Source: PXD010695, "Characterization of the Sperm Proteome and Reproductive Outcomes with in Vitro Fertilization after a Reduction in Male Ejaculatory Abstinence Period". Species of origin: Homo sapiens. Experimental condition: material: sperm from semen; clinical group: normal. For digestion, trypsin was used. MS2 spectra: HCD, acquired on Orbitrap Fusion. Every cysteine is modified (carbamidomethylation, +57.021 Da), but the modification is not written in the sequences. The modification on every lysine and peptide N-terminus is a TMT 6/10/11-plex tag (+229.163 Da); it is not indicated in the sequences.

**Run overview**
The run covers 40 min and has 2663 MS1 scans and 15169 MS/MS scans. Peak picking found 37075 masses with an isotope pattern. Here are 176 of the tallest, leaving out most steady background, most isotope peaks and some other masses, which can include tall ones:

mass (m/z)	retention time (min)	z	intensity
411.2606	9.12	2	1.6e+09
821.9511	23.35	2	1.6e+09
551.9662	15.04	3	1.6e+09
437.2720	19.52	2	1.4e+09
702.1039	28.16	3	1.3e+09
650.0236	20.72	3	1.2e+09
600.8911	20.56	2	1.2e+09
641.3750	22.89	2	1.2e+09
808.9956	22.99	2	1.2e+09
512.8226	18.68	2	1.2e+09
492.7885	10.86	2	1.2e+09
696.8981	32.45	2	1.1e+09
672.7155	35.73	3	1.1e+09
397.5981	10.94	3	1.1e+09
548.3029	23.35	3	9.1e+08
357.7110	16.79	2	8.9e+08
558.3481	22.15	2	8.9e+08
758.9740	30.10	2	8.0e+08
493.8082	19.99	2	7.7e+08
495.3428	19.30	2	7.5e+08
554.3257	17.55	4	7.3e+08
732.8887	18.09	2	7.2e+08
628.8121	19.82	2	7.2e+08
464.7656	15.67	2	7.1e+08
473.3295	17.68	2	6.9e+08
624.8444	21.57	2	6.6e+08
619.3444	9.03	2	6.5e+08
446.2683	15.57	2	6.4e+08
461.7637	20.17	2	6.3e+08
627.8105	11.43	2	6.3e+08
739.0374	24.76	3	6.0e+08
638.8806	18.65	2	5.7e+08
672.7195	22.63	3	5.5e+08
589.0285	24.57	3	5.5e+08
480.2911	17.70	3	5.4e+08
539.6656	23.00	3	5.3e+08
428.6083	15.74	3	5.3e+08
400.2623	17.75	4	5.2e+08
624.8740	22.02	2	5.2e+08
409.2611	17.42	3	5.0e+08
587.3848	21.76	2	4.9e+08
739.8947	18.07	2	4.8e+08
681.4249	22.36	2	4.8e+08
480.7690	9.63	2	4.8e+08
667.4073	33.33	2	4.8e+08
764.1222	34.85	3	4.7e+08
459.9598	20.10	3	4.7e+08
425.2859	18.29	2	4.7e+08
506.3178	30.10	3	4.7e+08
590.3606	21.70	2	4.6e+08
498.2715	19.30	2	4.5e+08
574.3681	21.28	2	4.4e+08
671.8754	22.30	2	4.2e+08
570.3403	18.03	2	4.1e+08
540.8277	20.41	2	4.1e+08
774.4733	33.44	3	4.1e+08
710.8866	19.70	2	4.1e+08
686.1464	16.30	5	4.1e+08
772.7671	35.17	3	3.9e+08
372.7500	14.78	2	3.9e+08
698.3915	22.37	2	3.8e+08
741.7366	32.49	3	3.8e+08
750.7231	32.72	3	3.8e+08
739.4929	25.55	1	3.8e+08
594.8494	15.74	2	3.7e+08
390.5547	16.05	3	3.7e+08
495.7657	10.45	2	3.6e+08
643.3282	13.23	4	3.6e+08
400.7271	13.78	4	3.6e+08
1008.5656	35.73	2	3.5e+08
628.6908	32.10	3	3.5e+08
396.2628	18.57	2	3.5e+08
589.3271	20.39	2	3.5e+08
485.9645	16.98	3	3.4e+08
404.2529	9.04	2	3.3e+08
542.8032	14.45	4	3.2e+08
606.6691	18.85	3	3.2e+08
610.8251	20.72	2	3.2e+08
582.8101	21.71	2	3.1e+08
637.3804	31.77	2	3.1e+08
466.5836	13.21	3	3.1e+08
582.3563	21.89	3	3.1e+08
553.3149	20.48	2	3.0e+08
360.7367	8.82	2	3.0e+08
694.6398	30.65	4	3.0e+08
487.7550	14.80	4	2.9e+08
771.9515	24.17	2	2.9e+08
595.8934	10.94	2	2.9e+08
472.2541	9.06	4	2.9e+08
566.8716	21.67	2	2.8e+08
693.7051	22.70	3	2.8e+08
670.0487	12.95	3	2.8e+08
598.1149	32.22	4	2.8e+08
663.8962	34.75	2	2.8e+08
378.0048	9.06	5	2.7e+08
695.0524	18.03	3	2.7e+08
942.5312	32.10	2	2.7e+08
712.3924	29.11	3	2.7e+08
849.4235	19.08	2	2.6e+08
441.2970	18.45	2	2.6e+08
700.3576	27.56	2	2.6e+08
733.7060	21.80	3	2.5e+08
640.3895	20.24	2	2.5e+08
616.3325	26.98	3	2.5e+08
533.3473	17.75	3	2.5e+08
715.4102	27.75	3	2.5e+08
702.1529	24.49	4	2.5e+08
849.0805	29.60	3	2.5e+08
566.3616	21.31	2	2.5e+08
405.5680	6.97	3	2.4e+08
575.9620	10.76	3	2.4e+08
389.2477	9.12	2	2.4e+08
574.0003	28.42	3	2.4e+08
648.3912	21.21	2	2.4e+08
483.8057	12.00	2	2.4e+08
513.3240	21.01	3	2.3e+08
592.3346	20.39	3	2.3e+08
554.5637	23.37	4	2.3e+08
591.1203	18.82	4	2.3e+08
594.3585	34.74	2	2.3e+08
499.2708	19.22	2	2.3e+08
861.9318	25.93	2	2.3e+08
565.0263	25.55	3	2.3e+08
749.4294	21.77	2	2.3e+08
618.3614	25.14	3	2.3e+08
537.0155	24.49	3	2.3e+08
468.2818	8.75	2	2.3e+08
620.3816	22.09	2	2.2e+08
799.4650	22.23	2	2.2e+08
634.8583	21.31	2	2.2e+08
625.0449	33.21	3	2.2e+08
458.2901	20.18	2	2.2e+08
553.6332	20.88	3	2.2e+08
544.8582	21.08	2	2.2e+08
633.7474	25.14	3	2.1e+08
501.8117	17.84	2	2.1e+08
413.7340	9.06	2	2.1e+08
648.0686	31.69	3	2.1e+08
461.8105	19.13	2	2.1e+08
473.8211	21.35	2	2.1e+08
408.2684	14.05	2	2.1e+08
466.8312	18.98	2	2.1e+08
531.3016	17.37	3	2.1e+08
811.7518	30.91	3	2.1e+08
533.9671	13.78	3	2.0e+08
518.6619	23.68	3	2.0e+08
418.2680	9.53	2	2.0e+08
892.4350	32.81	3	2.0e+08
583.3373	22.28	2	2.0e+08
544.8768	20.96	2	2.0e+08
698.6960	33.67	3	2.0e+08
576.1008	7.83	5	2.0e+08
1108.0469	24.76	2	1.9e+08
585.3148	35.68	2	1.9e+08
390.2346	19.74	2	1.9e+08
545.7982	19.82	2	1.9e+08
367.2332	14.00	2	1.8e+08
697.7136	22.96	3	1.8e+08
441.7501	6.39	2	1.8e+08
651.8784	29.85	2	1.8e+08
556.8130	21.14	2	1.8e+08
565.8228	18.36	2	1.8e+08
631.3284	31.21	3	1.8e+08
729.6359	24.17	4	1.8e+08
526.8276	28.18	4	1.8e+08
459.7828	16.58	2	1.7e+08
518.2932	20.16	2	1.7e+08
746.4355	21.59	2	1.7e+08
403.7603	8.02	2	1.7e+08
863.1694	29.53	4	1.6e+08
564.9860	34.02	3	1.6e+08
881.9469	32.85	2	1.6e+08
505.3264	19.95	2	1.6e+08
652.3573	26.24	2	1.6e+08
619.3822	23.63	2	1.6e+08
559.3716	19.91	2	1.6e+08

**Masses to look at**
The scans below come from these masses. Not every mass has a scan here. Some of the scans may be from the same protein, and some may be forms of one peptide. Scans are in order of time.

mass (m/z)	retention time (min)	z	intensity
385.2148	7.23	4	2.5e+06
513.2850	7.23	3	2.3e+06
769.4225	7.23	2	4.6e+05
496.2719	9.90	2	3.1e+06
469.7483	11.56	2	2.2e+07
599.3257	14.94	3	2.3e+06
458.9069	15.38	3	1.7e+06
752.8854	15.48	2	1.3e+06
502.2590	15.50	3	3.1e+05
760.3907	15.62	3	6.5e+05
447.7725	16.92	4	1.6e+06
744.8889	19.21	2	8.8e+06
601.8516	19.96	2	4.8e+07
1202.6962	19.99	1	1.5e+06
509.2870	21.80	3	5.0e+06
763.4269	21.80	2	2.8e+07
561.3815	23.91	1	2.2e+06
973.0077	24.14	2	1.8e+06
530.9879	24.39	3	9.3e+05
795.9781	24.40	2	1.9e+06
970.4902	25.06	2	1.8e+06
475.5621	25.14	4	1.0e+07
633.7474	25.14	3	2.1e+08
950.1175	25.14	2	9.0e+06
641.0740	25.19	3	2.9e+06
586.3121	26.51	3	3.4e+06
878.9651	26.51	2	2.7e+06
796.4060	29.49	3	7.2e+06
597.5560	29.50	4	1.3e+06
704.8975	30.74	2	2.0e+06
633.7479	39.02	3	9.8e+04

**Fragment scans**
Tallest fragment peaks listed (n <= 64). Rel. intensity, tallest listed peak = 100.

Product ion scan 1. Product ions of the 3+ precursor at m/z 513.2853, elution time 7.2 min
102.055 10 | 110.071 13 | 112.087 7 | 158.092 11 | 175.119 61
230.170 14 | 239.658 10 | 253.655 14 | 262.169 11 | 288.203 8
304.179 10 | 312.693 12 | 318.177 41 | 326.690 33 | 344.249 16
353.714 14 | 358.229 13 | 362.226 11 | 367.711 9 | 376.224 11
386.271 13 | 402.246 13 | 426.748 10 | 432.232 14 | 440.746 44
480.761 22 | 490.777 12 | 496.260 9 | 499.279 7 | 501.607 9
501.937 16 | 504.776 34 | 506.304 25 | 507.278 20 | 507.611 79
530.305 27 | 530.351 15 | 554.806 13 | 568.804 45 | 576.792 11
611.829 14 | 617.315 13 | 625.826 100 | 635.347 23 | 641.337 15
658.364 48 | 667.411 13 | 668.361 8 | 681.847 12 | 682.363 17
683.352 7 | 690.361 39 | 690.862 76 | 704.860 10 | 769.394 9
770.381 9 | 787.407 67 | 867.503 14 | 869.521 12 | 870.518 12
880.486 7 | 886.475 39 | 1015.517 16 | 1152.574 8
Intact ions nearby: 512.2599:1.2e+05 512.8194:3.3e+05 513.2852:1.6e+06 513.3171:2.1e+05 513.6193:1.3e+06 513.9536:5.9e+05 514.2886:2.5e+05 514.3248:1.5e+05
Candidate: RHEVEQQNIR (99%)
Ion assignments: 102.06 = immonium E, 110.07 = immonium H, 112.09 = immonium R-NH3, 158.09 = y1-NH3, 175.12 = y1, 230.17 = whole tag, 253.66 = b2-NH3²⁺, 262.17 = b2²⁺, 288.20 = y2, 318.18 = b3-NH3²⁺, 326.69 = b3²⁺, 367.71 = b4-NH3²⁺, 376.22 = b4²⁺, 386.27 = b1, 402.25 = y3, 432.23 = b5-NH3²⁺, 440.75 = b5²⁺, 496.26 = b6-NH3²⁺, 504.78 = b6²⁺, 506.30 = b2-NH3, 507.28 = parent-H2O³⁺, 507.61 = parent-NH3³⁺, 530.31 = y4, 568.80 = b7²⁺, 576.79 = y9²⁺, 617.32 = b8-NH3²⁺, 625.83 = b8²⁺, 635.35 = b3-NH3, 641.34 = y5-NH3, 658.36 = y5, 682.36 = b9²⁺, 769.39 = y6-H2O, 770.38 = y6-NH3, 787.41 = y6, 880.49 = b5, 886.48 = y7, 1015.52 = y8, 1152.57 = y9

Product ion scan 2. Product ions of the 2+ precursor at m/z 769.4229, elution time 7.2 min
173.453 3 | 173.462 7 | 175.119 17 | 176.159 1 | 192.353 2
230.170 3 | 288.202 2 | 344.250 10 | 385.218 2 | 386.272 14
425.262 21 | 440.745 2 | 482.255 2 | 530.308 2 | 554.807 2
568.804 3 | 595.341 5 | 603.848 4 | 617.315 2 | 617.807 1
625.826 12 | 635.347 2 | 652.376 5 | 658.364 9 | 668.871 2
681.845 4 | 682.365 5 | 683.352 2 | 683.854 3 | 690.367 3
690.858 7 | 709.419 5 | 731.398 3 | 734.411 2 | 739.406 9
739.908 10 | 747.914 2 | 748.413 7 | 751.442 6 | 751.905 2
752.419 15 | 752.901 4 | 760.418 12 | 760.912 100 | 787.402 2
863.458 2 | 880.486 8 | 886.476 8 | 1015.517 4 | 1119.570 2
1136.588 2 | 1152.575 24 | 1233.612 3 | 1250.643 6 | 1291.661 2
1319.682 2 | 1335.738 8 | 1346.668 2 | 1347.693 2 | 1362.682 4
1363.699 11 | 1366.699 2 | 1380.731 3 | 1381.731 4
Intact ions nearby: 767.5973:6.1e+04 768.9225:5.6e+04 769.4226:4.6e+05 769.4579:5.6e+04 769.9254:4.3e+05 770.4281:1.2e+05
Same neutral mass as scan 1, at another charge and at about the same time. Shared peaks include scan 1's y1, y2, y4, y5, y6, y7, y8 and y9.
Candidate: RHEVEQQNIR (99%)
Ion assignments: 175.12 = y1, 230.17 = whole tag, 288.20 = y2, 385.22 = y3-NH3, 386.27 = b1, 440.75 = b5²⁺, 530.31 = y4, 568.80 = b7²⁺, 617.32 = b8-NH3²⁺, 625.83 = b8²⁺, 635.35 = b3-NH3, 652.38 = b3, 658.36 = y5, 682.37 = b9²⁺, 734.41 = b4-NH3, 751.44 = b4, 760.42 = parent-H2O²⁺, 760.91 = parent-NH3²⁺, 787.40 = y6, 863.46 = b5-NH3, 880.49 = b5, 886.48 = y7, 1015.52 = y8, 1119.57 = b7-NH3, 1152.58 = y9, 1233.61 = b8-NH3, 1250.64 = b8

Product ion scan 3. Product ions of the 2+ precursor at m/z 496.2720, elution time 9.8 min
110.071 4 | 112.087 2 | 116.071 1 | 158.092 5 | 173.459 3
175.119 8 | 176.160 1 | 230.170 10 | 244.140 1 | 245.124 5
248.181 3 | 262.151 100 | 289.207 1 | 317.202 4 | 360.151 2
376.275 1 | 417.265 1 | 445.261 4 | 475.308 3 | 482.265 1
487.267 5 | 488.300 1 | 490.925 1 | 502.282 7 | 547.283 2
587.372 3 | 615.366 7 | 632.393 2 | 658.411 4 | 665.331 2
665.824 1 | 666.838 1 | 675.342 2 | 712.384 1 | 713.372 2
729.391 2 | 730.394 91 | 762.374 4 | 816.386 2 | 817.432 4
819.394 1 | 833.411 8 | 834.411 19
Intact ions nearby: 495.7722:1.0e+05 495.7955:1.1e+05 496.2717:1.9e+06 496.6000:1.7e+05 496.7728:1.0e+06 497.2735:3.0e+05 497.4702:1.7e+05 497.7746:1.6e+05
Candidate: SQGLDSR (99%)
Ion assignments: 112.09 = immonium R-NH3, 158.09 = y1-NH3, 175.12 = y1, 230.17 = whole tag, 244.14 = y2-H2O, 245.12 = y2-NH3, 262.15 = y2, 289.21 = a1, 317.20 = b1, 360.15 = y3-NH3, 417.27 = a2, 445.26 = b2, 487.27 = parent-H2O²⁺, 502.28 = b3, 547.28 = y5, 587.37 = a4, 615.37 = b4, 675.34 = y6, 712.38 = b5-H2O, 713.37 = b5-NH3, 730.39 = b5, 817.43 = b6

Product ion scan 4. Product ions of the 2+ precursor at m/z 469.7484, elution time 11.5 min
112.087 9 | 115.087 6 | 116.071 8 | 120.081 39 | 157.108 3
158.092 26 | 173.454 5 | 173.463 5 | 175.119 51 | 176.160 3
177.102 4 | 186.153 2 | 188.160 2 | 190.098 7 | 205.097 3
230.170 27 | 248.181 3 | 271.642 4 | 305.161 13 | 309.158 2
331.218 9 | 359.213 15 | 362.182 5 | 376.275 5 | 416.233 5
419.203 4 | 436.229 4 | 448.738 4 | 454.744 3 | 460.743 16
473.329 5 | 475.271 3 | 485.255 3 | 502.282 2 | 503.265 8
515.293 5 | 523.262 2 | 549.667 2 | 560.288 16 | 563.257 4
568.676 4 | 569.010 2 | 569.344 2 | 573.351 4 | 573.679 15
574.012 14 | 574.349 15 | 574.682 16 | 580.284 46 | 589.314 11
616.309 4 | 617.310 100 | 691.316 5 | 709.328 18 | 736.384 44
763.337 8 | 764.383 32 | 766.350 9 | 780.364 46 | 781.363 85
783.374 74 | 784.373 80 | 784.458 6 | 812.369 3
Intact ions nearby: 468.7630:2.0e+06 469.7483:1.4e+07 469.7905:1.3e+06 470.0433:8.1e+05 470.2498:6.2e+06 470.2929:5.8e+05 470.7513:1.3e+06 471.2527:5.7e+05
Candidate: EGSGGFR (99%)
Ion assignments: 112.09 = immonium R-NH3, 120.08 = immonium F, 157.11 = y1-H2O, 158.09 = y1-NH3, 175.12 = y1, 177.10 = int. GF-CO, 205.10 = int. GF, 230.17 = whole tag, 305.16 = y2-NH3, 331.22 = a1, 359.21 = b1, 362.18 = y3-NH3, 416.23 = b2, 419.20 = y4-NH3, 436.23 = y4, 460.74 = parent-H2O²⁺, 475.27 = a3, 485.26 = b3-H2O, 503.27 = b3, 523.26 = y5, 560.29 = b4, 563.26 = y6-NH3, 580.28 = y6, 589.31 = a5, 617.31 = b5, 736.38 = a6, 764.38 = b6

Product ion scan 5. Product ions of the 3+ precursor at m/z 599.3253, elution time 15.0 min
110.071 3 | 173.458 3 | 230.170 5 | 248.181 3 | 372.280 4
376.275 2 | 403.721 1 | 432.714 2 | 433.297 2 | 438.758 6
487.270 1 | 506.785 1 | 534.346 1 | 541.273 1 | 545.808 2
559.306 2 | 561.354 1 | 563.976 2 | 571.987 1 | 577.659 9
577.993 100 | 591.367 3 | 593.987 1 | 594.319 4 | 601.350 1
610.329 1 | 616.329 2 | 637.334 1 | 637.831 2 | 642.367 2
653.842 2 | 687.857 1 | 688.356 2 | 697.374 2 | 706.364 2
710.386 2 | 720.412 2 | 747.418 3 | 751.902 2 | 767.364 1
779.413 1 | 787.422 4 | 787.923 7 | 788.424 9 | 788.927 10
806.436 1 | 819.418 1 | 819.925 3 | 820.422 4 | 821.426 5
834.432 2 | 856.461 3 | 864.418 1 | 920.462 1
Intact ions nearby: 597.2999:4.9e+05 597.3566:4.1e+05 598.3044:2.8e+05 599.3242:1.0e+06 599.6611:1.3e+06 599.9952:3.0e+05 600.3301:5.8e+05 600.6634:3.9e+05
Candidate: M[+15.9949]ISEVDREGTGK (90%)
Ion assignments: 230.17 = whole tag, 376.28 = y1, 433.30 = y2, 438.76 = y6²⁺, 487.27 = y7-H2O²⁺, 534.35 = y3, 545.81 = y8²⁺, 559.31 = b3-H2O, 577.99 = parent-CH4SO³⁺, 591.37 = y4, 610.33 = y9²⁺, 642.37 = b4-CH4SO, 653.84 = y10²⁺, 688.36 = b4-H2O, 706.36 = b4, 710.39 = y11²⁺, 720.41 = y5, 787.42 = b5-H2O, 856.46 = b6-CH4SO, 920.46 = b6

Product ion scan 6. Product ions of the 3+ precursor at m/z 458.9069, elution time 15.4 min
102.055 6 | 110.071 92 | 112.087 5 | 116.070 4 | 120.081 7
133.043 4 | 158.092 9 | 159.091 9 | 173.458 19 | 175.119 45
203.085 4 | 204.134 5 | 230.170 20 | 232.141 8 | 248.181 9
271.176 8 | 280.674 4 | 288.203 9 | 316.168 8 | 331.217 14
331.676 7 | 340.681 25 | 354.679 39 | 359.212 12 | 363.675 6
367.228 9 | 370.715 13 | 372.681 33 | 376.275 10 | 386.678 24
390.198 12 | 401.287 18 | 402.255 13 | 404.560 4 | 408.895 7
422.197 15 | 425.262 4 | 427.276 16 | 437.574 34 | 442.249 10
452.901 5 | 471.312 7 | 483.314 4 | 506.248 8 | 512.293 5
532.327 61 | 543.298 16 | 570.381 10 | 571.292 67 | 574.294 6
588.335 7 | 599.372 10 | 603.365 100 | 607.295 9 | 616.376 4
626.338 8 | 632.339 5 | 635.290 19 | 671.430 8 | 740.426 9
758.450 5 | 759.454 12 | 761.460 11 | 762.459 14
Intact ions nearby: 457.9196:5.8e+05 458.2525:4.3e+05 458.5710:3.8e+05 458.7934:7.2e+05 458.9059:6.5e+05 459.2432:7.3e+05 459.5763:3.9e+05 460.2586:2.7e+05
Candidate: EM[+15.9949]EHAMLIR (99%)
Ion assignments: 102.06 = immonium E, 110.07 = immonium H, 112.09 = immonium R-NH3, 158.09 = y1-NH3, 175.12 = y1, 203.09 = int. AM, 230.17 = whole tag, 271.18 = y2-NH3, 288.20 = y2, 316.17 = int. AML, 331.22 = a1, 359.21 = b1, 370.72 = y6²⁺, 386.68 = b4²⁺, 401.29 = y3, 422.20 = b5²⁺, 437.57 = parent-CH4SO³⁺, 442.25 = b2-CH4SO, 452.90 = parent-H2O³⁺, 506.25 = b2, 532.33 = y4, 571.29 = b3-CH4SO, 603.37 = y5, 607.30 = a3, 635.29 = b3, 740.43 = y6
Probably co-isolated: AGLVTAR, charge 2, m/z 458.79; its peaks: 471.31 = b3, 570.38 = b4, 616.38 = y6, 671.43 = b5

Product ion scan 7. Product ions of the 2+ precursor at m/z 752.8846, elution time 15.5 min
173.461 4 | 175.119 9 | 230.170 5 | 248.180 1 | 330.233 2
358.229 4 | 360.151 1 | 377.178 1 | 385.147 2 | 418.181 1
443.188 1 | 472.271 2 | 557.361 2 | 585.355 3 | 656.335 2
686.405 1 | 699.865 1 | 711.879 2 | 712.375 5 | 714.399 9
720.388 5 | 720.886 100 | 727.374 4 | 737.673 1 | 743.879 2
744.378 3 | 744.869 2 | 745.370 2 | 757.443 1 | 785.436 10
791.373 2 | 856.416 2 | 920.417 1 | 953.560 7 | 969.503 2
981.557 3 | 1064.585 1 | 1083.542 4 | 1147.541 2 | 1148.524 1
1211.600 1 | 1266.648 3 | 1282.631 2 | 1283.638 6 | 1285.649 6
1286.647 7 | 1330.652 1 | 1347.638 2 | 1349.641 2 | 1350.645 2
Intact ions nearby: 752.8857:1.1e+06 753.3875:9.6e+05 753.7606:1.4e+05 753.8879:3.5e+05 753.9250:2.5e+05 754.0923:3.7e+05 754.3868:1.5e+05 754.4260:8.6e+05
Candidate: QNLEAPVM[+15.9949]SDR (99%)
Ion assignments: 175.12 = y1, 230.17 = whole tag, 330.23 = a1, 358.23 = b1, 360.15 = y3-NH3, 377.18 = y3, 472.27 = b2, 557.36 = a3, 585.36 = b3, 656.34 = y6-CH4SO, 686.41 = a4, 714.40 = b4, 720.89 = parent-CH4SO²⁺, 727.37 = y7-CH4SO, 743.88 = parent-H2O²⁺, 744.38 = parent-NH3²⁺, 757.44 = a5, 785.44 = b5, 791.37 = y7, 856.42 = y8-CH4SO, 920.42 = y8, 953.56 = a7, 969.50 = y9-CH4SO, 981.56 = b7, 1083.54 = y10-CH4SO, 1147.54 = y10, 1266.65 = b10-CH4SO, 1330.65 = b10

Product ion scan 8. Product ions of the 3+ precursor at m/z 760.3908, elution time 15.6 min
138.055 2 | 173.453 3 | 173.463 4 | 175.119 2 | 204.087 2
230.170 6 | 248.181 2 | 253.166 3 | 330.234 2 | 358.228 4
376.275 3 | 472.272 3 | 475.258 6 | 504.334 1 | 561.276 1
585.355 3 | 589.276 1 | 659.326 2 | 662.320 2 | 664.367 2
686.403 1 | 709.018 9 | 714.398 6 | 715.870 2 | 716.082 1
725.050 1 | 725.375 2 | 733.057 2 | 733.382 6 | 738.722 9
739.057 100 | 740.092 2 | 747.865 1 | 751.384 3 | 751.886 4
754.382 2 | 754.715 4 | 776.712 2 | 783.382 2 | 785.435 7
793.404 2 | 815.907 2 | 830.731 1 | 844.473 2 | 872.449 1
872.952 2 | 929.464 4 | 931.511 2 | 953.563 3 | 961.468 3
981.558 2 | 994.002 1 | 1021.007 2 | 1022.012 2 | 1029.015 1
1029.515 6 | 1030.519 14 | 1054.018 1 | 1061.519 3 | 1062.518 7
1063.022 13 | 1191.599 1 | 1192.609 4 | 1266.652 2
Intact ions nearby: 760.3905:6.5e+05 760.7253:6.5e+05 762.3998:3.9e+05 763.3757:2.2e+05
Relative to scan 7, the neutral mass is about 774.40 Da heavier. Recurring here: scan 7's b1, b2, b3, b4, b5 and b7.
Candidate: QNLEAPVM[+15.9949]SDRECQK (99%)
Ion assignments: 230.17 = whole tag, 330.23 = a1, 358.23 = b1, 376.28 = y1, 472.27 = b2, 475.26 = y5²⁺, 504.33 = y2, 585.36 = b3, 664.37 = y3, 686.40 = a4, 714.40 = b4, 715.87 = y10-CH4SO²⁺, 739.06 = parent-CH4SO³⁺, 747.87 = y10²⁺, 751.38 = y11-CH4SO²⁺, 751.89 = y11-CH4SO²⁺ isotope, 754.38 = parent-H2O³⁺, 754.72 = parent-NH3³⁺, 783.38 = y11²⁺, 785.44 = b5, 793.40 = y4, 929.46 = y14-CH4SO²⁺, 953.56 = a7, 961.47 = y14²⁺, 981.56 = b7, 1266.65 = b10-CH4SO

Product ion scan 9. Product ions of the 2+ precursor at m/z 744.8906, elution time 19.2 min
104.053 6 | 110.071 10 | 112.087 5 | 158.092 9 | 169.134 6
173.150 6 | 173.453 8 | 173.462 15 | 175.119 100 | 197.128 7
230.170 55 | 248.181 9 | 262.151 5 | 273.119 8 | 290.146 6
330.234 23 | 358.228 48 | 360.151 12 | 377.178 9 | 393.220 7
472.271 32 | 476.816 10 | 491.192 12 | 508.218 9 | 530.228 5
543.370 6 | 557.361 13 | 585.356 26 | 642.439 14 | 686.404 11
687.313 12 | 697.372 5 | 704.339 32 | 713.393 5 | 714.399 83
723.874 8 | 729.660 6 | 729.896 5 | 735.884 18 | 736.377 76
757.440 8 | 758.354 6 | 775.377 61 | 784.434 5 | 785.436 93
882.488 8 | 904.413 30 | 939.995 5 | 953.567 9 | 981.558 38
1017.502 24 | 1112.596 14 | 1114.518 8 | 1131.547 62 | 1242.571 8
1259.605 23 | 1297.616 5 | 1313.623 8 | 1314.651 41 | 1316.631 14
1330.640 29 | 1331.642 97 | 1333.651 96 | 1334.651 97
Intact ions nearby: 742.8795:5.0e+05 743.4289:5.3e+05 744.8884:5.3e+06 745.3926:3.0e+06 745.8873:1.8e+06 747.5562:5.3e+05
Relative to scan 7, the neutral mass is about 15.99 Da lighter. Recurring here: that scan's b1, b2, b3, b4, b5, b7, y1 and y3. Shifted by that mass: that scan's b10 to 1314.65, y7 to 775.38, y8 to 904.41, y10 to 1131.55.
Candidate: QNLEAPVMSDR (99%)
Ion assignments: 104.05 = immonium M, 112.09 = immonium R-NH3, 158.09 = y1-NH3, 169.13 = int. PV-CO, 175.12 = y1, 197.13 = int. PV, 230.17 = whole tag, 273.12 = y2-NH3, 290.15 = y2, 330.23 = a1, 358.23 = b1, 360.15 = y3-NH3, 377.18 = y3, 472.27 = b2, 491.19 = y4-NH3, 508.22 = y4, 530.23 = int. PVMSD, 557.36 = a3, 585.36 = b3, 686.40 = a4, 687.31 = y6-NH3, 697.37 = b4-NH3, 704.34 = y6, 714.40 = b4, 735.88 = parent-H2O²⁺, 736.38 = parent-NH3²⁺, 757.44 = a5, 758.35 = y7-NH3, 775.38 = y7, 785.44 = b5, 882.49 = b6, 904.41 = y8, 953.57 = a7, 981.56 = b7, 1017.50 = y9, 1112.60 = b8, 1114.52 = y10-NH3, 1131.55 = y10, 1314.65 = b10

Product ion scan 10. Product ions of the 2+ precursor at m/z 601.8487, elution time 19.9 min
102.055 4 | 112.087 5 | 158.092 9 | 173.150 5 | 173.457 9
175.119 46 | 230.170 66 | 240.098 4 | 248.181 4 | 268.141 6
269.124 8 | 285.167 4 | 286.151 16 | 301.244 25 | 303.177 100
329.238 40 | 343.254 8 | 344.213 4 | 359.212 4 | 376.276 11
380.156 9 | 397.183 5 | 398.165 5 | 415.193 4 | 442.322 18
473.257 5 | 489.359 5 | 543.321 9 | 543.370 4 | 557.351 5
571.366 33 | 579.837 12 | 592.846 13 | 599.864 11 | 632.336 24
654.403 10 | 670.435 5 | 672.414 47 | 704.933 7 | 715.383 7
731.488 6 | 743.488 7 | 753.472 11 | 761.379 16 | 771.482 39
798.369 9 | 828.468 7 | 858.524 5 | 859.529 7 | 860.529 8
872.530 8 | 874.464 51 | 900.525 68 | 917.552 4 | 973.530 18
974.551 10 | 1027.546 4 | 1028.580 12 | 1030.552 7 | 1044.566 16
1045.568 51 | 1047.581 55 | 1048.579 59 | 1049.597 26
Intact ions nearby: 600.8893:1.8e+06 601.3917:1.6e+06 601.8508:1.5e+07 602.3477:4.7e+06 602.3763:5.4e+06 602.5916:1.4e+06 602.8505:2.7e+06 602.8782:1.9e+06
Candidate: VLETVEQR (99%)
Ion assignments: 102.06 = immonium E, 112.09 = immonium R-NH3, 158.09 = y1-NH3, 175.12 = y1, 230.17 = whole tag, 285.17 = y2-H2O, 286.15 = y2-NH3, 301.24 = a1, 303.18 = y2, 329.24 = b1, 415.19 = y3-NH3, 442.32 = b2, 543.37 = a3, 571.37 = b3, 592.85 = parent-H2O²⁺, 632.34 = y5, 654.40 = b4-H2O, 672.41 = b4, 743.49 = a5, 753.47 = b5-H2O, 761.38 = y6, 771.48 = b5, 872.53 = a6, 874.46 = y7, 900.53 = b6, 1028.58 = b7

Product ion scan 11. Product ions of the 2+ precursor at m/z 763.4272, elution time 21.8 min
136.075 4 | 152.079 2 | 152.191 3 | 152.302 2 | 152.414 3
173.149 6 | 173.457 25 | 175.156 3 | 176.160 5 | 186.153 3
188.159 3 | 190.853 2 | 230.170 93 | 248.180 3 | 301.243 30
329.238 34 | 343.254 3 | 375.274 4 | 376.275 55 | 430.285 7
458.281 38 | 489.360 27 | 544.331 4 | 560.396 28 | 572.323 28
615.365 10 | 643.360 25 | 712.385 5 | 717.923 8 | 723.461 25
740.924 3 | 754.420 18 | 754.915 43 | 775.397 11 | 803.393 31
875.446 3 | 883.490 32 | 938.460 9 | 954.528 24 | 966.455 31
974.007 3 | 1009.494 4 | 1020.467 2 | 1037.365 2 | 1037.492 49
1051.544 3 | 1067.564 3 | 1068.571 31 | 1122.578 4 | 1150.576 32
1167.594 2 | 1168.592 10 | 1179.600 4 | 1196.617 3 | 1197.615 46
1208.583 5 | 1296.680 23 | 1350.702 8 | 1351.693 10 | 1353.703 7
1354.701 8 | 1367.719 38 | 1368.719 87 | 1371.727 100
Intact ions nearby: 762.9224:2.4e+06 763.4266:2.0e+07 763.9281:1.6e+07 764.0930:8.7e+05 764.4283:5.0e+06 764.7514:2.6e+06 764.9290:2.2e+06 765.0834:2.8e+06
Candidate: VENACYALK (99%)
Ion assignments: 136.08 = immonium Y, 230.17 = whole tag, 301.24 = a1, 329.24 = b1, 376.28 = y1, 430.29 = a2, 458.28 = b2, 489.36 = y2, 544.33 = a3, 560.40 = y3, 572.32 = b3, 615.37 = a4, 643.36 = b4, 723.46 = y4, 754.42 = parent-H2O²⁺, 754.92 = parent-NH3²⁺, 775.40 = a5, 803.39 = b5, 883.49 = y5, 938.46 = a6, 954.53 = y6, 966.46 = b6, 1009.49 = a7, 1020.47 = b7-NH3, 1037.49 = b7, 1051.54 = y7-NH3, 1068.57 = y7, 1122.58 = a8, 1150.58 = b8, 1179.60 = y8-H2O, 1197.62 = y8

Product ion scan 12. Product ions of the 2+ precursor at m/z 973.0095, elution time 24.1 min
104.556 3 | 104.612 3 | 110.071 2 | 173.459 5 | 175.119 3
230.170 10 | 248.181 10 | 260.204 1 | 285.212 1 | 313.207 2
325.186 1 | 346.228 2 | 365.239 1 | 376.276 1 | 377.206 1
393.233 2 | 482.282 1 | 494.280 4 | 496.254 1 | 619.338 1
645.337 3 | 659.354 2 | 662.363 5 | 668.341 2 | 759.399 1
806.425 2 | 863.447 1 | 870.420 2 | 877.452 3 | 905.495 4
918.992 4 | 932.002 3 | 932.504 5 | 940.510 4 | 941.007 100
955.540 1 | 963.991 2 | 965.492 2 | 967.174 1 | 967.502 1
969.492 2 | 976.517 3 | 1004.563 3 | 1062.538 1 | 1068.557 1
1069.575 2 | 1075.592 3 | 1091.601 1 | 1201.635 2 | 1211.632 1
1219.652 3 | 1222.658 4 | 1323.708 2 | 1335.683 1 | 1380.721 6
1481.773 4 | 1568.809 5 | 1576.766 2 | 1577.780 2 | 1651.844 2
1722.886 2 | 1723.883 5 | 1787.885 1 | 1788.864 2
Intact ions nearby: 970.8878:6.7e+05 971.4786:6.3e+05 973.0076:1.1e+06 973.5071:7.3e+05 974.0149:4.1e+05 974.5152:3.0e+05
Candidate: M[+15.9949]STGTFVVSQPLNYR (99%)
Ion assignments: 175.12 = y1, 230.17 = whole tag, 377.21 = b1, 645.34 = y5-NH3, 659.35 = b5-CH4SO, 662.36 = y5, 806.43 = b6-CH4SO, 870.42 = b6, 877.45 = y7, 905.50 = b7-CH4SO, 941.01 = parent-CH4SO²⁺, 969.49 = b7, 976.52 = y8, 1004.56 = b8-CH4SO, 1068.56 = b8, 1075.59 = y9, 1091.60 = b9-CH4SO, 1219.65 = b10-CH4SO, 1222.66 = y10, 1323.71 = y11, 1481.77 = y13, 1568.81 = y14

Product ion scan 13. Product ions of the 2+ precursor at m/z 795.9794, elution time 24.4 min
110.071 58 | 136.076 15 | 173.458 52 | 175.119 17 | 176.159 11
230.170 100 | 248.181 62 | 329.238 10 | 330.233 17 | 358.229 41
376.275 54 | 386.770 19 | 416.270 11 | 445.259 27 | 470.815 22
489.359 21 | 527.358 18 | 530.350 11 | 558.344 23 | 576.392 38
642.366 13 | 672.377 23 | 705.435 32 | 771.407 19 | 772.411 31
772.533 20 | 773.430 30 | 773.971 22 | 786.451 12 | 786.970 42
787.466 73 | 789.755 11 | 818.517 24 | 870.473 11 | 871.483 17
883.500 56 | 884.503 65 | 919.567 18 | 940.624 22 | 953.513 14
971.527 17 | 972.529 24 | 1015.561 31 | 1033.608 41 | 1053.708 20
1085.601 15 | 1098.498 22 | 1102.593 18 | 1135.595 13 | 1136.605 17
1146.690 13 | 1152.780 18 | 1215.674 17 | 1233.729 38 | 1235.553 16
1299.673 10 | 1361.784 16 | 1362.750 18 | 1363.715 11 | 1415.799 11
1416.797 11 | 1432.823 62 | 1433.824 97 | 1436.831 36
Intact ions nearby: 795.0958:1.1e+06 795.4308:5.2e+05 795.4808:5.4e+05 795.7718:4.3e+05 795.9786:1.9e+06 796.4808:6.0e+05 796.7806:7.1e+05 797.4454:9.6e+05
Candidate: QSINTIESLK (99%)
Ion assignments: 230.17 = whole tag, 330.23 = a1, 358.23 = b1, 376.28 = y1, 445.26 = b2, 489.36 = y2, 530.35 = a3, 558.34 = b3, 576.39 = y3, 705.44 = y4, 773.43 = b5, 786.97 = parent-H2O²⁺, 787.47 = parent-NH3²⁺, 818.52 = y5, 919.57 = y6, 1015.56 = b7, 1033.61 = y7, 1102.59 = b8, 1146.69 = y8, 1215.67 = b9, 1233.73 = y9
Probably co-isolated: VSPEEVTIYNHPGIQAELR, charge 3, m/z 794.43; its peaks: 175.12 = y1, 416.27 = b2, 642.37 = b4, 771.41 = b5, 786.45 = y7, 870.47 = b6, 883.50 = y8, 971.53 = b7

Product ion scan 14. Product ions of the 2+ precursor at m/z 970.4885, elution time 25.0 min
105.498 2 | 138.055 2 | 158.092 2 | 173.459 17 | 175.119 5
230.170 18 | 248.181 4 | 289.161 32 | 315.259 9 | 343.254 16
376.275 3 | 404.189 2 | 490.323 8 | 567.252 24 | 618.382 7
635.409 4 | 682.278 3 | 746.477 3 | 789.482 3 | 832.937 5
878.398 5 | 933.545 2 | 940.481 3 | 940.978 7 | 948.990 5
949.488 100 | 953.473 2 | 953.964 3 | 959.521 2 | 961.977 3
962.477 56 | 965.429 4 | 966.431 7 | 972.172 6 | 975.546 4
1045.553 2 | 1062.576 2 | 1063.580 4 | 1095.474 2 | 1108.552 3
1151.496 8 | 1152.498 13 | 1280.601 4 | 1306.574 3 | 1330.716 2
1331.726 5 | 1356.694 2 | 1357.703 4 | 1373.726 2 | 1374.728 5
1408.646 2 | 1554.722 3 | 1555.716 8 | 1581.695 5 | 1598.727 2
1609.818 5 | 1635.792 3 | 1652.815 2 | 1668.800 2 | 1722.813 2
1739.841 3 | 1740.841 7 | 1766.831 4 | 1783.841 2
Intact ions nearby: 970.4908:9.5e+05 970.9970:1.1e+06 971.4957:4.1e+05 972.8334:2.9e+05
Candidate: no peptide assigned

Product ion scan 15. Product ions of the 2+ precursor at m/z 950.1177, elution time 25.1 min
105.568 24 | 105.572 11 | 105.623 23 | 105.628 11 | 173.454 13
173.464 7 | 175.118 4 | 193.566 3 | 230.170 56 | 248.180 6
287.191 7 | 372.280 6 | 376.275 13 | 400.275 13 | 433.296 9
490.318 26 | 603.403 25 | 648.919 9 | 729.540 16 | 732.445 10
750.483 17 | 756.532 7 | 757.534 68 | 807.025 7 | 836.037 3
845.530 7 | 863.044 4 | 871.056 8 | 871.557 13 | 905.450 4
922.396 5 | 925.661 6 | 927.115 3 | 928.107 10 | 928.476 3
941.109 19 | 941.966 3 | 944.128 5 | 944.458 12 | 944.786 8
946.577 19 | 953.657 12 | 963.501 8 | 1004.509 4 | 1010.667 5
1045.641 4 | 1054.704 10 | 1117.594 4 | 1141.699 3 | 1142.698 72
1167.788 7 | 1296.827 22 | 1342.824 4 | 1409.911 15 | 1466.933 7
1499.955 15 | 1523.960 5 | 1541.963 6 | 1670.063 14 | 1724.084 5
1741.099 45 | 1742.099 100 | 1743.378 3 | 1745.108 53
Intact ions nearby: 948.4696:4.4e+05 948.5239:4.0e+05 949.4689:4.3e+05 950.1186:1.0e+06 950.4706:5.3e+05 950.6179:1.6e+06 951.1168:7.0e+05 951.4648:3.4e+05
Candidate: GIKPVTLELGGK (99%)
Ion assignments: 230.17 = whole tag, 287.19 = b1, 372.28 = a2, 376.28 = y1, 400.28 = b2, 433.30 = y2, 490.32 = y3, 603.40 = y4, 648.92 = b8²⁺, 729.54 = a3, 732.45 = y5, 750.48 = y10²⁺, 757.53 = b3, 807.03 = y11²⁺, 845.53 = y6, 925.66 = a5, 941.11 = parent-H2O²⁺, 946.58 = y7, 953.66 = b5, 1045.64 = y8, 1054.70 = b6, 1142.70 = y9, 1167.79 = b7, 1296.83 = b8, 1409.91 = b9, 1466.93 = b10, 1499.96 = y10, 1523.96 = b11

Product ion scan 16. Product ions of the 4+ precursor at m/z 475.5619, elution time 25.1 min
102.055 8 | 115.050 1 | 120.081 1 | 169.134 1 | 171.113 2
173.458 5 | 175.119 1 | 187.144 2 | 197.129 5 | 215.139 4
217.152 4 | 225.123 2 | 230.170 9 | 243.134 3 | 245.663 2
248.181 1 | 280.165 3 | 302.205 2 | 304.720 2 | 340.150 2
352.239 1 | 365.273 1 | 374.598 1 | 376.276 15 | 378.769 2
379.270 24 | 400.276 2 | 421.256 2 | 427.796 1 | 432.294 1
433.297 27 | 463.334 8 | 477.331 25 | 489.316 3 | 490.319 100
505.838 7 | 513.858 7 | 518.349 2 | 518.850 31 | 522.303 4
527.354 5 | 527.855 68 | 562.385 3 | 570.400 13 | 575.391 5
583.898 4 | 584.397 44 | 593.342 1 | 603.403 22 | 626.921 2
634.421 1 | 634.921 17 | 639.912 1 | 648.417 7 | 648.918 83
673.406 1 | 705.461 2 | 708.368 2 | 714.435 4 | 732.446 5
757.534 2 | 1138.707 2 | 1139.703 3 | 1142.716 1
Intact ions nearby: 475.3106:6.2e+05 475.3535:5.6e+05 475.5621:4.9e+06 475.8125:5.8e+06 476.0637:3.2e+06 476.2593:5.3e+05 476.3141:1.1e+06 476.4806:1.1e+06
The same neutral mass as scan 15, at another charge and at about the same time. Shared peaks include scan 15's b2, b3, b8²⁺, y1, y2, y3, y4 and y5.
Candidate: GIKPVTLELGGK (99%)
Ion assignments: 102.06 = immonium E, 115.05 = int. GG, 169.13 = int. PV-CO, 171.11 = int. LG, 187.14 = int. TL-CO, 197.13 = int. PV, 215.14 = int. TL, 217.15 = y2²⁺, 225.12 = int. LE-H2O, 230.17 = whole tag, 243.13 = int. LE, 245.66 = y3²⁺, 302.21 = y4²⁺, 376.28 = y1, 379.27 = b3²⁺, 400.28 = b2, 427.80 = b4²⁺, 433.30 = y2, 477.33 = b5²⁺, 490.32 = y3, 518.85 = b6-H2O²⁺, 527.86 = b6²⁺, 575.39 = b7-H2O²⁺, 584.40 = b7²⁺, 603.40 = y4, 639.91 = b8-H2O²⁺, 648.92 = b8²⁺, 705.46 = b9²⁺, 714.44 = y5-H2O, 732.45 = y5, 757.53 = b3

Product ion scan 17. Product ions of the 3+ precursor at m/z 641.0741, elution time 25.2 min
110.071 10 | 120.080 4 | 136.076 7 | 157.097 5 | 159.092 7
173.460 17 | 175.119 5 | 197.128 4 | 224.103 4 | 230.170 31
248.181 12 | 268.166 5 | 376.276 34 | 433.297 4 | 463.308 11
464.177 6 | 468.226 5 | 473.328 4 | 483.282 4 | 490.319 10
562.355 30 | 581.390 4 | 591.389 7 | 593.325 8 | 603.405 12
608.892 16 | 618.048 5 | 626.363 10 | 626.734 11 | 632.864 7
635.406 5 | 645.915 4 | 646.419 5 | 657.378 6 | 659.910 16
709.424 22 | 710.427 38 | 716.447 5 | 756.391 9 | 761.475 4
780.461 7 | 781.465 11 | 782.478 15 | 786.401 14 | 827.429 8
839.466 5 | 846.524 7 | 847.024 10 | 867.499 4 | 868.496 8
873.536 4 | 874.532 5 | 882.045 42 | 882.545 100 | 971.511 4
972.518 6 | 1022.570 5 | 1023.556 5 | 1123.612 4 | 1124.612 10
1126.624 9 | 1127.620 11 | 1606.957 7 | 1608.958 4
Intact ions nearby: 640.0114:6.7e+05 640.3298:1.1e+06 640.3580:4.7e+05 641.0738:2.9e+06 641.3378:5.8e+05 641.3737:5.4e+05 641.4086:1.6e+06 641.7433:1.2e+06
Candidate: GIKPVTLELGGK, carrying a sodium ion in place of a proton (+21.982 Da) at an undetermined site (40%)
Ion assignments: 230.17 = whole tag, 376.28 = y1, 433.30 = y2, 490.32 = y3, 603.41 = y4, 659.91 = b8²⁺, 716.45 = b9²⁺, 761.48 = y10²⁺

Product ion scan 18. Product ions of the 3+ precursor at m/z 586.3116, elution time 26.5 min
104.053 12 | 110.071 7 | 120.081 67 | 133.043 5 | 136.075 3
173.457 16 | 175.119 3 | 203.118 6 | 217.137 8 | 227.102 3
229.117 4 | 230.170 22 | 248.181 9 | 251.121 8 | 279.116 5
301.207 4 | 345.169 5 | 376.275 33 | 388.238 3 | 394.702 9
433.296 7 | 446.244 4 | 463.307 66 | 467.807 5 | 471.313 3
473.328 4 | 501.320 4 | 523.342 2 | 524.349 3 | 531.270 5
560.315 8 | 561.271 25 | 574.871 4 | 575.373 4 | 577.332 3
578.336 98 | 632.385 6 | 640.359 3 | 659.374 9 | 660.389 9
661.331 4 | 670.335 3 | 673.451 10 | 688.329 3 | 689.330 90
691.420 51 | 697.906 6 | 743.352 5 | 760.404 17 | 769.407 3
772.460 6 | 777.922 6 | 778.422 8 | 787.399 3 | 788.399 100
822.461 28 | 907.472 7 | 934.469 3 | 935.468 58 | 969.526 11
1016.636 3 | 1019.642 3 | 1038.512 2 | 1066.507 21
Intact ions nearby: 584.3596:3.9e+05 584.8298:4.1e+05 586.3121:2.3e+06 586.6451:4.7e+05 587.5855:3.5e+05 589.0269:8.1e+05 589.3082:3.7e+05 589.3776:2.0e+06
Candidate: SEDQVFMIDSK (99%)
Ion assignments: 104.05 = immonium M, 120.08 = immonium F, 229.12 = int. ID, 230.17 = whole tag, 251.12 = int. FM-CO, 279.12 = int. FM, 376.28 = y1, 446.24 = b2, 463.31 = y2, 561.27 = b3, 578.34 = y3, 661.33 = a4, 689.33 = b4, 691.42 = y4, 760.40 = a5, 788.40 = b5, 822.46 = y5, 907.47 = a6, 935.47 = b6, 969.53 = y6, 1038.51 = a7, 1066.51 = b7

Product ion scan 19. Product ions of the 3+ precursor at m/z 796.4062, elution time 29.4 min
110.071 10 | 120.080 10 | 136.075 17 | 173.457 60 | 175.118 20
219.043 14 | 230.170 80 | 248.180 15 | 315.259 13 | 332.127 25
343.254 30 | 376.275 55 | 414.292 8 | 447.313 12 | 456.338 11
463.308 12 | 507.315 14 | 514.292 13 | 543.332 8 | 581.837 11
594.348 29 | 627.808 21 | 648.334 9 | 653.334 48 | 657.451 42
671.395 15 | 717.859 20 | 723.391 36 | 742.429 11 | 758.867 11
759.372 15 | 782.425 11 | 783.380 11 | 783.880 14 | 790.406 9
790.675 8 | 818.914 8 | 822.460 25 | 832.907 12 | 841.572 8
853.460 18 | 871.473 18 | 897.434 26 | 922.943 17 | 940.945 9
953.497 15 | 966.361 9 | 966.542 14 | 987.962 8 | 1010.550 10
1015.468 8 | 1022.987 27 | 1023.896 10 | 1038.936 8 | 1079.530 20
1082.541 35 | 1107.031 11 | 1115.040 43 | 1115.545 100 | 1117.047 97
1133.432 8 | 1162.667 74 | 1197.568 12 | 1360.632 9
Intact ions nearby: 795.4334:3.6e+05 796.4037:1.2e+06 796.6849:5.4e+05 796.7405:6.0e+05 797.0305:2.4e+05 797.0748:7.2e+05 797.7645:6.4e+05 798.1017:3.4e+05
Candidate: LAEQAERYDEMVESMK (99%)
Ion assignments: 136.08 = immonium Y, 230.17 = whole tag, 315.26 = a1, 343.25 = b1, 376.28 = y1, 414.29 = b2, 507.32 = y2, 514.29 = b7²⁺, 543.33 = b3, 594.35 = y3, 653.33 = b9²⁺, 671.40 = b4, 717.86 = b10²⁺, 723.39 = y4, 742.43 = b5, 758.87 = y10²⁺, 759.37 = y10²⁺ isotope, 783.38 = b11²⁺, 783.88 = b11²⁺ isotope, 790.41 = parent-H2O³⁺, 822.46 = y5, 832.91 = b12²⁺, 853.46 = b6-H2O, 871.47 = b6, 897.43 = b13²⁺, 922.94 = y13²⁺, 940.95 = b14²⁺, 953.50 = y6, 1010.55 = b7-NH3, 1022.99 = y15²⁺, 1082.54 = y7, 1197.57 = y8, 1360.63 = y9

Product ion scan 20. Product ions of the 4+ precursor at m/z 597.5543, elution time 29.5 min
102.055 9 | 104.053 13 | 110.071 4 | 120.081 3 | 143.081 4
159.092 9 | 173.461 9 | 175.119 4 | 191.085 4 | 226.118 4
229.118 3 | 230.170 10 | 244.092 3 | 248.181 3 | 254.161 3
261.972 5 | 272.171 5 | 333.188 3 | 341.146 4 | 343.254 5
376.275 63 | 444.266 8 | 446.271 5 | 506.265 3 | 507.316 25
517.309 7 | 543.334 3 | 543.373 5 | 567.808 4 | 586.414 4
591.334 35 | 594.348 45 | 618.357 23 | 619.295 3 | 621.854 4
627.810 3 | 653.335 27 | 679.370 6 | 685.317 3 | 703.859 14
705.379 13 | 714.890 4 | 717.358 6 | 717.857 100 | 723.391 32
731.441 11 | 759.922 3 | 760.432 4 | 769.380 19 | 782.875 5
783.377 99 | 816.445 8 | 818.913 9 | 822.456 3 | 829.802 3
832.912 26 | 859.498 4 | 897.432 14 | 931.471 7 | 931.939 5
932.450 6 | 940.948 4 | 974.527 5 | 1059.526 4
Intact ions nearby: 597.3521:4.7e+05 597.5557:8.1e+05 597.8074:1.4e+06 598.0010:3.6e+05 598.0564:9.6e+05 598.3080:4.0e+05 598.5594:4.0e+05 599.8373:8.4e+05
Same neutral mass as scan 19, in a different charge state and at about the same time. The peaks in common include that scan's b12²⁺, b13²⁺, b14²⁺, y1, y2, y3, y4 and y5.
Candidate: LAEQAERYDEMVESMK (99%)
Ion assignments: 102.06 = immonium E, 104.05 = immonium M, 229.12 = int. VE, 230.17 = whole tag, 254.16 = y2²⁺, 343.25 = b1, 376.28 = y1, 507.32 = y2, 543.33 = b3, 594.35 = y3, 653.34 = b9²⁺, 705.38 = y4-H2O, 717.86 = b10²⁺, 723.39 = y4, 783.38 = b11²⁺, 822.46 = y5, 832.91 = b12²⁺, 897.43 = b13²⁺, 931.94 = b14-H2O²⁺, 940.95 = b14²⁺
Probably co-isolated: VDFPQDQLTALTGR, charge 3, m/z 597.33; its peaks: 175.12 = y1, 333.19 = y3, 444.27 = b2, 446.27 = y4, 517.31 = y5, 591.33 = b3, 618.36 = y6, 731.44 = y7, 816.45 = b5, 859.50 = y8, 931.47 = b6, 974.53 = y9, 1059.53 = b7

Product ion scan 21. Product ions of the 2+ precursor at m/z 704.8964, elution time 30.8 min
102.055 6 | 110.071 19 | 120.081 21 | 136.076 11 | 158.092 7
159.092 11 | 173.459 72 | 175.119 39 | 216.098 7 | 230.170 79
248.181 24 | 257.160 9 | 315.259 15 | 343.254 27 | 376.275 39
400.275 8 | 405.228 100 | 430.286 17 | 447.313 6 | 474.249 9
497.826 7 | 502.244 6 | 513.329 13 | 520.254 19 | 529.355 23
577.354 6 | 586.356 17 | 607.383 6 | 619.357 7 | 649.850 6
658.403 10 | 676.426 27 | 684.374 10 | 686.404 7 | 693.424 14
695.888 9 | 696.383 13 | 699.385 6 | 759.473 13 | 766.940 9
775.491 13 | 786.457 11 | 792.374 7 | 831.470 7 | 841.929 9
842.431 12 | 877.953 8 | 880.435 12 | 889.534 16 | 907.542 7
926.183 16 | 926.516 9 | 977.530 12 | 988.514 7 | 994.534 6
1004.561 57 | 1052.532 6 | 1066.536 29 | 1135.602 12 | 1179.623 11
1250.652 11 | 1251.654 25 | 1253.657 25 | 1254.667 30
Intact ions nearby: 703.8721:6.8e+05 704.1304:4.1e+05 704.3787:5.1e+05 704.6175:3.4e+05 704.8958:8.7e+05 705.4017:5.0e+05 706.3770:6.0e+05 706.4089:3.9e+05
Candidate: no confident match

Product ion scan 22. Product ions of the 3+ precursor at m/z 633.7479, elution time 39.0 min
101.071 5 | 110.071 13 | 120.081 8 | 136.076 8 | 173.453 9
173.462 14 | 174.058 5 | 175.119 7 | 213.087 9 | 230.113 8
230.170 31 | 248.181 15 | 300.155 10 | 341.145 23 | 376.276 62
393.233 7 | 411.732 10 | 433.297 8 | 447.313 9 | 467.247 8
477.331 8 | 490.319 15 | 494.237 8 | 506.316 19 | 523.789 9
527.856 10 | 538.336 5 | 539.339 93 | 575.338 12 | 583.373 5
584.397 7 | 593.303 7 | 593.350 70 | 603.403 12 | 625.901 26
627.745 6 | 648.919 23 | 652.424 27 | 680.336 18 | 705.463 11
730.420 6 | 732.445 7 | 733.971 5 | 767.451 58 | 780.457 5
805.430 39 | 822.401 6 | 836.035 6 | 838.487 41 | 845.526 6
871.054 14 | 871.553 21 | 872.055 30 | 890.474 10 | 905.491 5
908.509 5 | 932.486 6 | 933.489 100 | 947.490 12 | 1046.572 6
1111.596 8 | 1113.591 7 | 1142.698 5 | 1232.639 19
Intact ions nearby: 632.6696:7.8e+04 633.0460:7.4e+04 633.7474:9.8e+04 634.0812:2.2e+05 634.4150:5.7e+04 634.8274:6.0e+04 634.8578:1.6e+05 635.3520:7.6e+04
Same neutral mass as scan 15, at another charge, but 14 min later. Recurring here: scan 15's b8²⁺, y1, y2, y3, y4, y5, y6 and y9.
Candidate: GIKPVTLELGGK (99%)
Ion assignments: 230.17 = whole tag, 376.28 = y1, 433.30 = y2, 477.33 = b5²⁺, 490.32 = y3, 527.86 = b6²⁺, 584.40 = b7²⁺, 603.40 = y4, 627.75 = parent-H2O³⁺, 648.92 = b8²⁺, 705.46 = b9²⁺, 732.45 = y5, 733.97 = b10²⁺, 845.53 = y6, 1142.70 = y9

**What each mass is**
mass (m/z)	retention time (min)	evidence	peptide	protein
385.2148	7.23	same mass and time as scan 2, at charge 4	RHEVEQQNIR	TAOK3
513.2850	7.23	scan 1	RHEVEQQNIR	TAOK3
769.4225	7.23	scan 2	RHEVEQQNIR	TAOK3
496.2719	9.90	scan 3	SQGLDSR	CKAP4
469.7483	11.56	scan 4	EGSGGFR	TSNAX
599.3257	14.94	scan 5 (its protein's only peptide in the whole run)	M[+15.9949]ISEVDREGTGK	CETN1 (rests on one peptide)
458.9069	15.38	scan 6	EM[+15.9949]EHAMLIR	TAOK3
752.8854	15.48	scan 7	QNLEAPVM[+15.9949]SDR	PRSS37
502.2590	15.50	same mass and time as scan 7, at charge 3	QNLEAPVM[+15.9949]SDR	PRSS37
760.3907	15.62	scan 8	QNLEAPVM[+15.9949]SDRECQK	PRSS37
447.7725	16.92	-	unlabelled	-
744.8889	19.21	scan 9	QNLEAPVMSDR	PRSS37
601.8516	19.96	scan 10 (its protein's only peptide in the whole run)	VLETVEQR	TEX44 (rests on one peptide)
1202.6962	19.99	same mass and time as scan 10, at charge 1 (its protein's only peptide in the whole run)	VLETVEQR	TEX44 (rests on one peptide)
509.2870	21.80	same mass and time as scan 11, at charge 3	VENACYALK	TSNAX
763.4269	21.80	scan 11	VENACYALK	TSNAX
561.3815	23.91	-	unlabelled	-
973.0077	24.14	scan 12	M[+15.9949]STGTFVVSQPLNYR	ALDH9A1
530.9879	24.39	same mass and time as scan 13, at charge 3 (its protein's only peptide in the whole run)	QSINTIESLK	EXOC3 (rests on one peptide)
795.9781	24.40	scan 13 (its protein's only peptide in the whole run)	QSINTIESLK	EXOC3 (rests on one peptide)
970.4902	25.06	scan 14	unlabelled	-
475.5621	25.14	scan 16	GIKPVTLELGGK	ALDH9A1
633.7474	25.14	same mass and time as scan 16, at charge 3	GIKPVTLELGGK	ALDH9A1
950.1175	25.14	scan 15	GIKPVTLELGGK	ALDH9A1
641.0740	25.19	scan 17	GIKPVTLELGGK with a sodium ion in place of a proton (+21.982 Da); the site is not settled (only a guess)	ALDH9A1, if the peptide is right
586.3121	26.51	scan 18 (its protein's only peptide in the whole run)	SEDQVFMIDSK	SEMA3C (rests on one peptide)
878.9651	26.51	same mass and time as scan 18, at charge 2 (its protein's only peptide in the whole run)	SEDQVFMIDSK	SEMA3C (rests on one peptide)
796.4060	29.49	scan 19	LAEQAERYDEMVESMK	YWHAE
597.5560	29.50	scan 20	LAEQAERYDEMVESMK	YWHAE
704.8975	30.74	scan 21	unlabelled	-
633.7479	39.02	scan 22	GIKPVTLELGGK	ALDH9A1

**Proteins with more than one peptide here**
- Scans 1, 2 and 6: 2 peptides of Serine/threonine-protein kinase TAO3 (TAOK3, Q9H2K8). These scans cover residues 623-632 and 643-651 of its 898 residues.
- Scans 4 and 11: 2 peptides of Translin-associated protein X (TSNAX, Q99598). These scans cover residues 5-11 and 253-261 of its 290 residues.
- Scans 7, 8 and 9: 2 peptides of Probable inactive serine protease 37 (PRSS37, A4D1T9). These scans cover residues 151-165 of its 235 residues.
- Scans 12, 15, 16 and 22: 2 peptides of 4-trimethylaminobutyraldehyde dehydrogenase (ALDH9A1, P49189). These scans cover residues 1-15 and 247-258 of its 494 residues. Scan 17 may belong here too.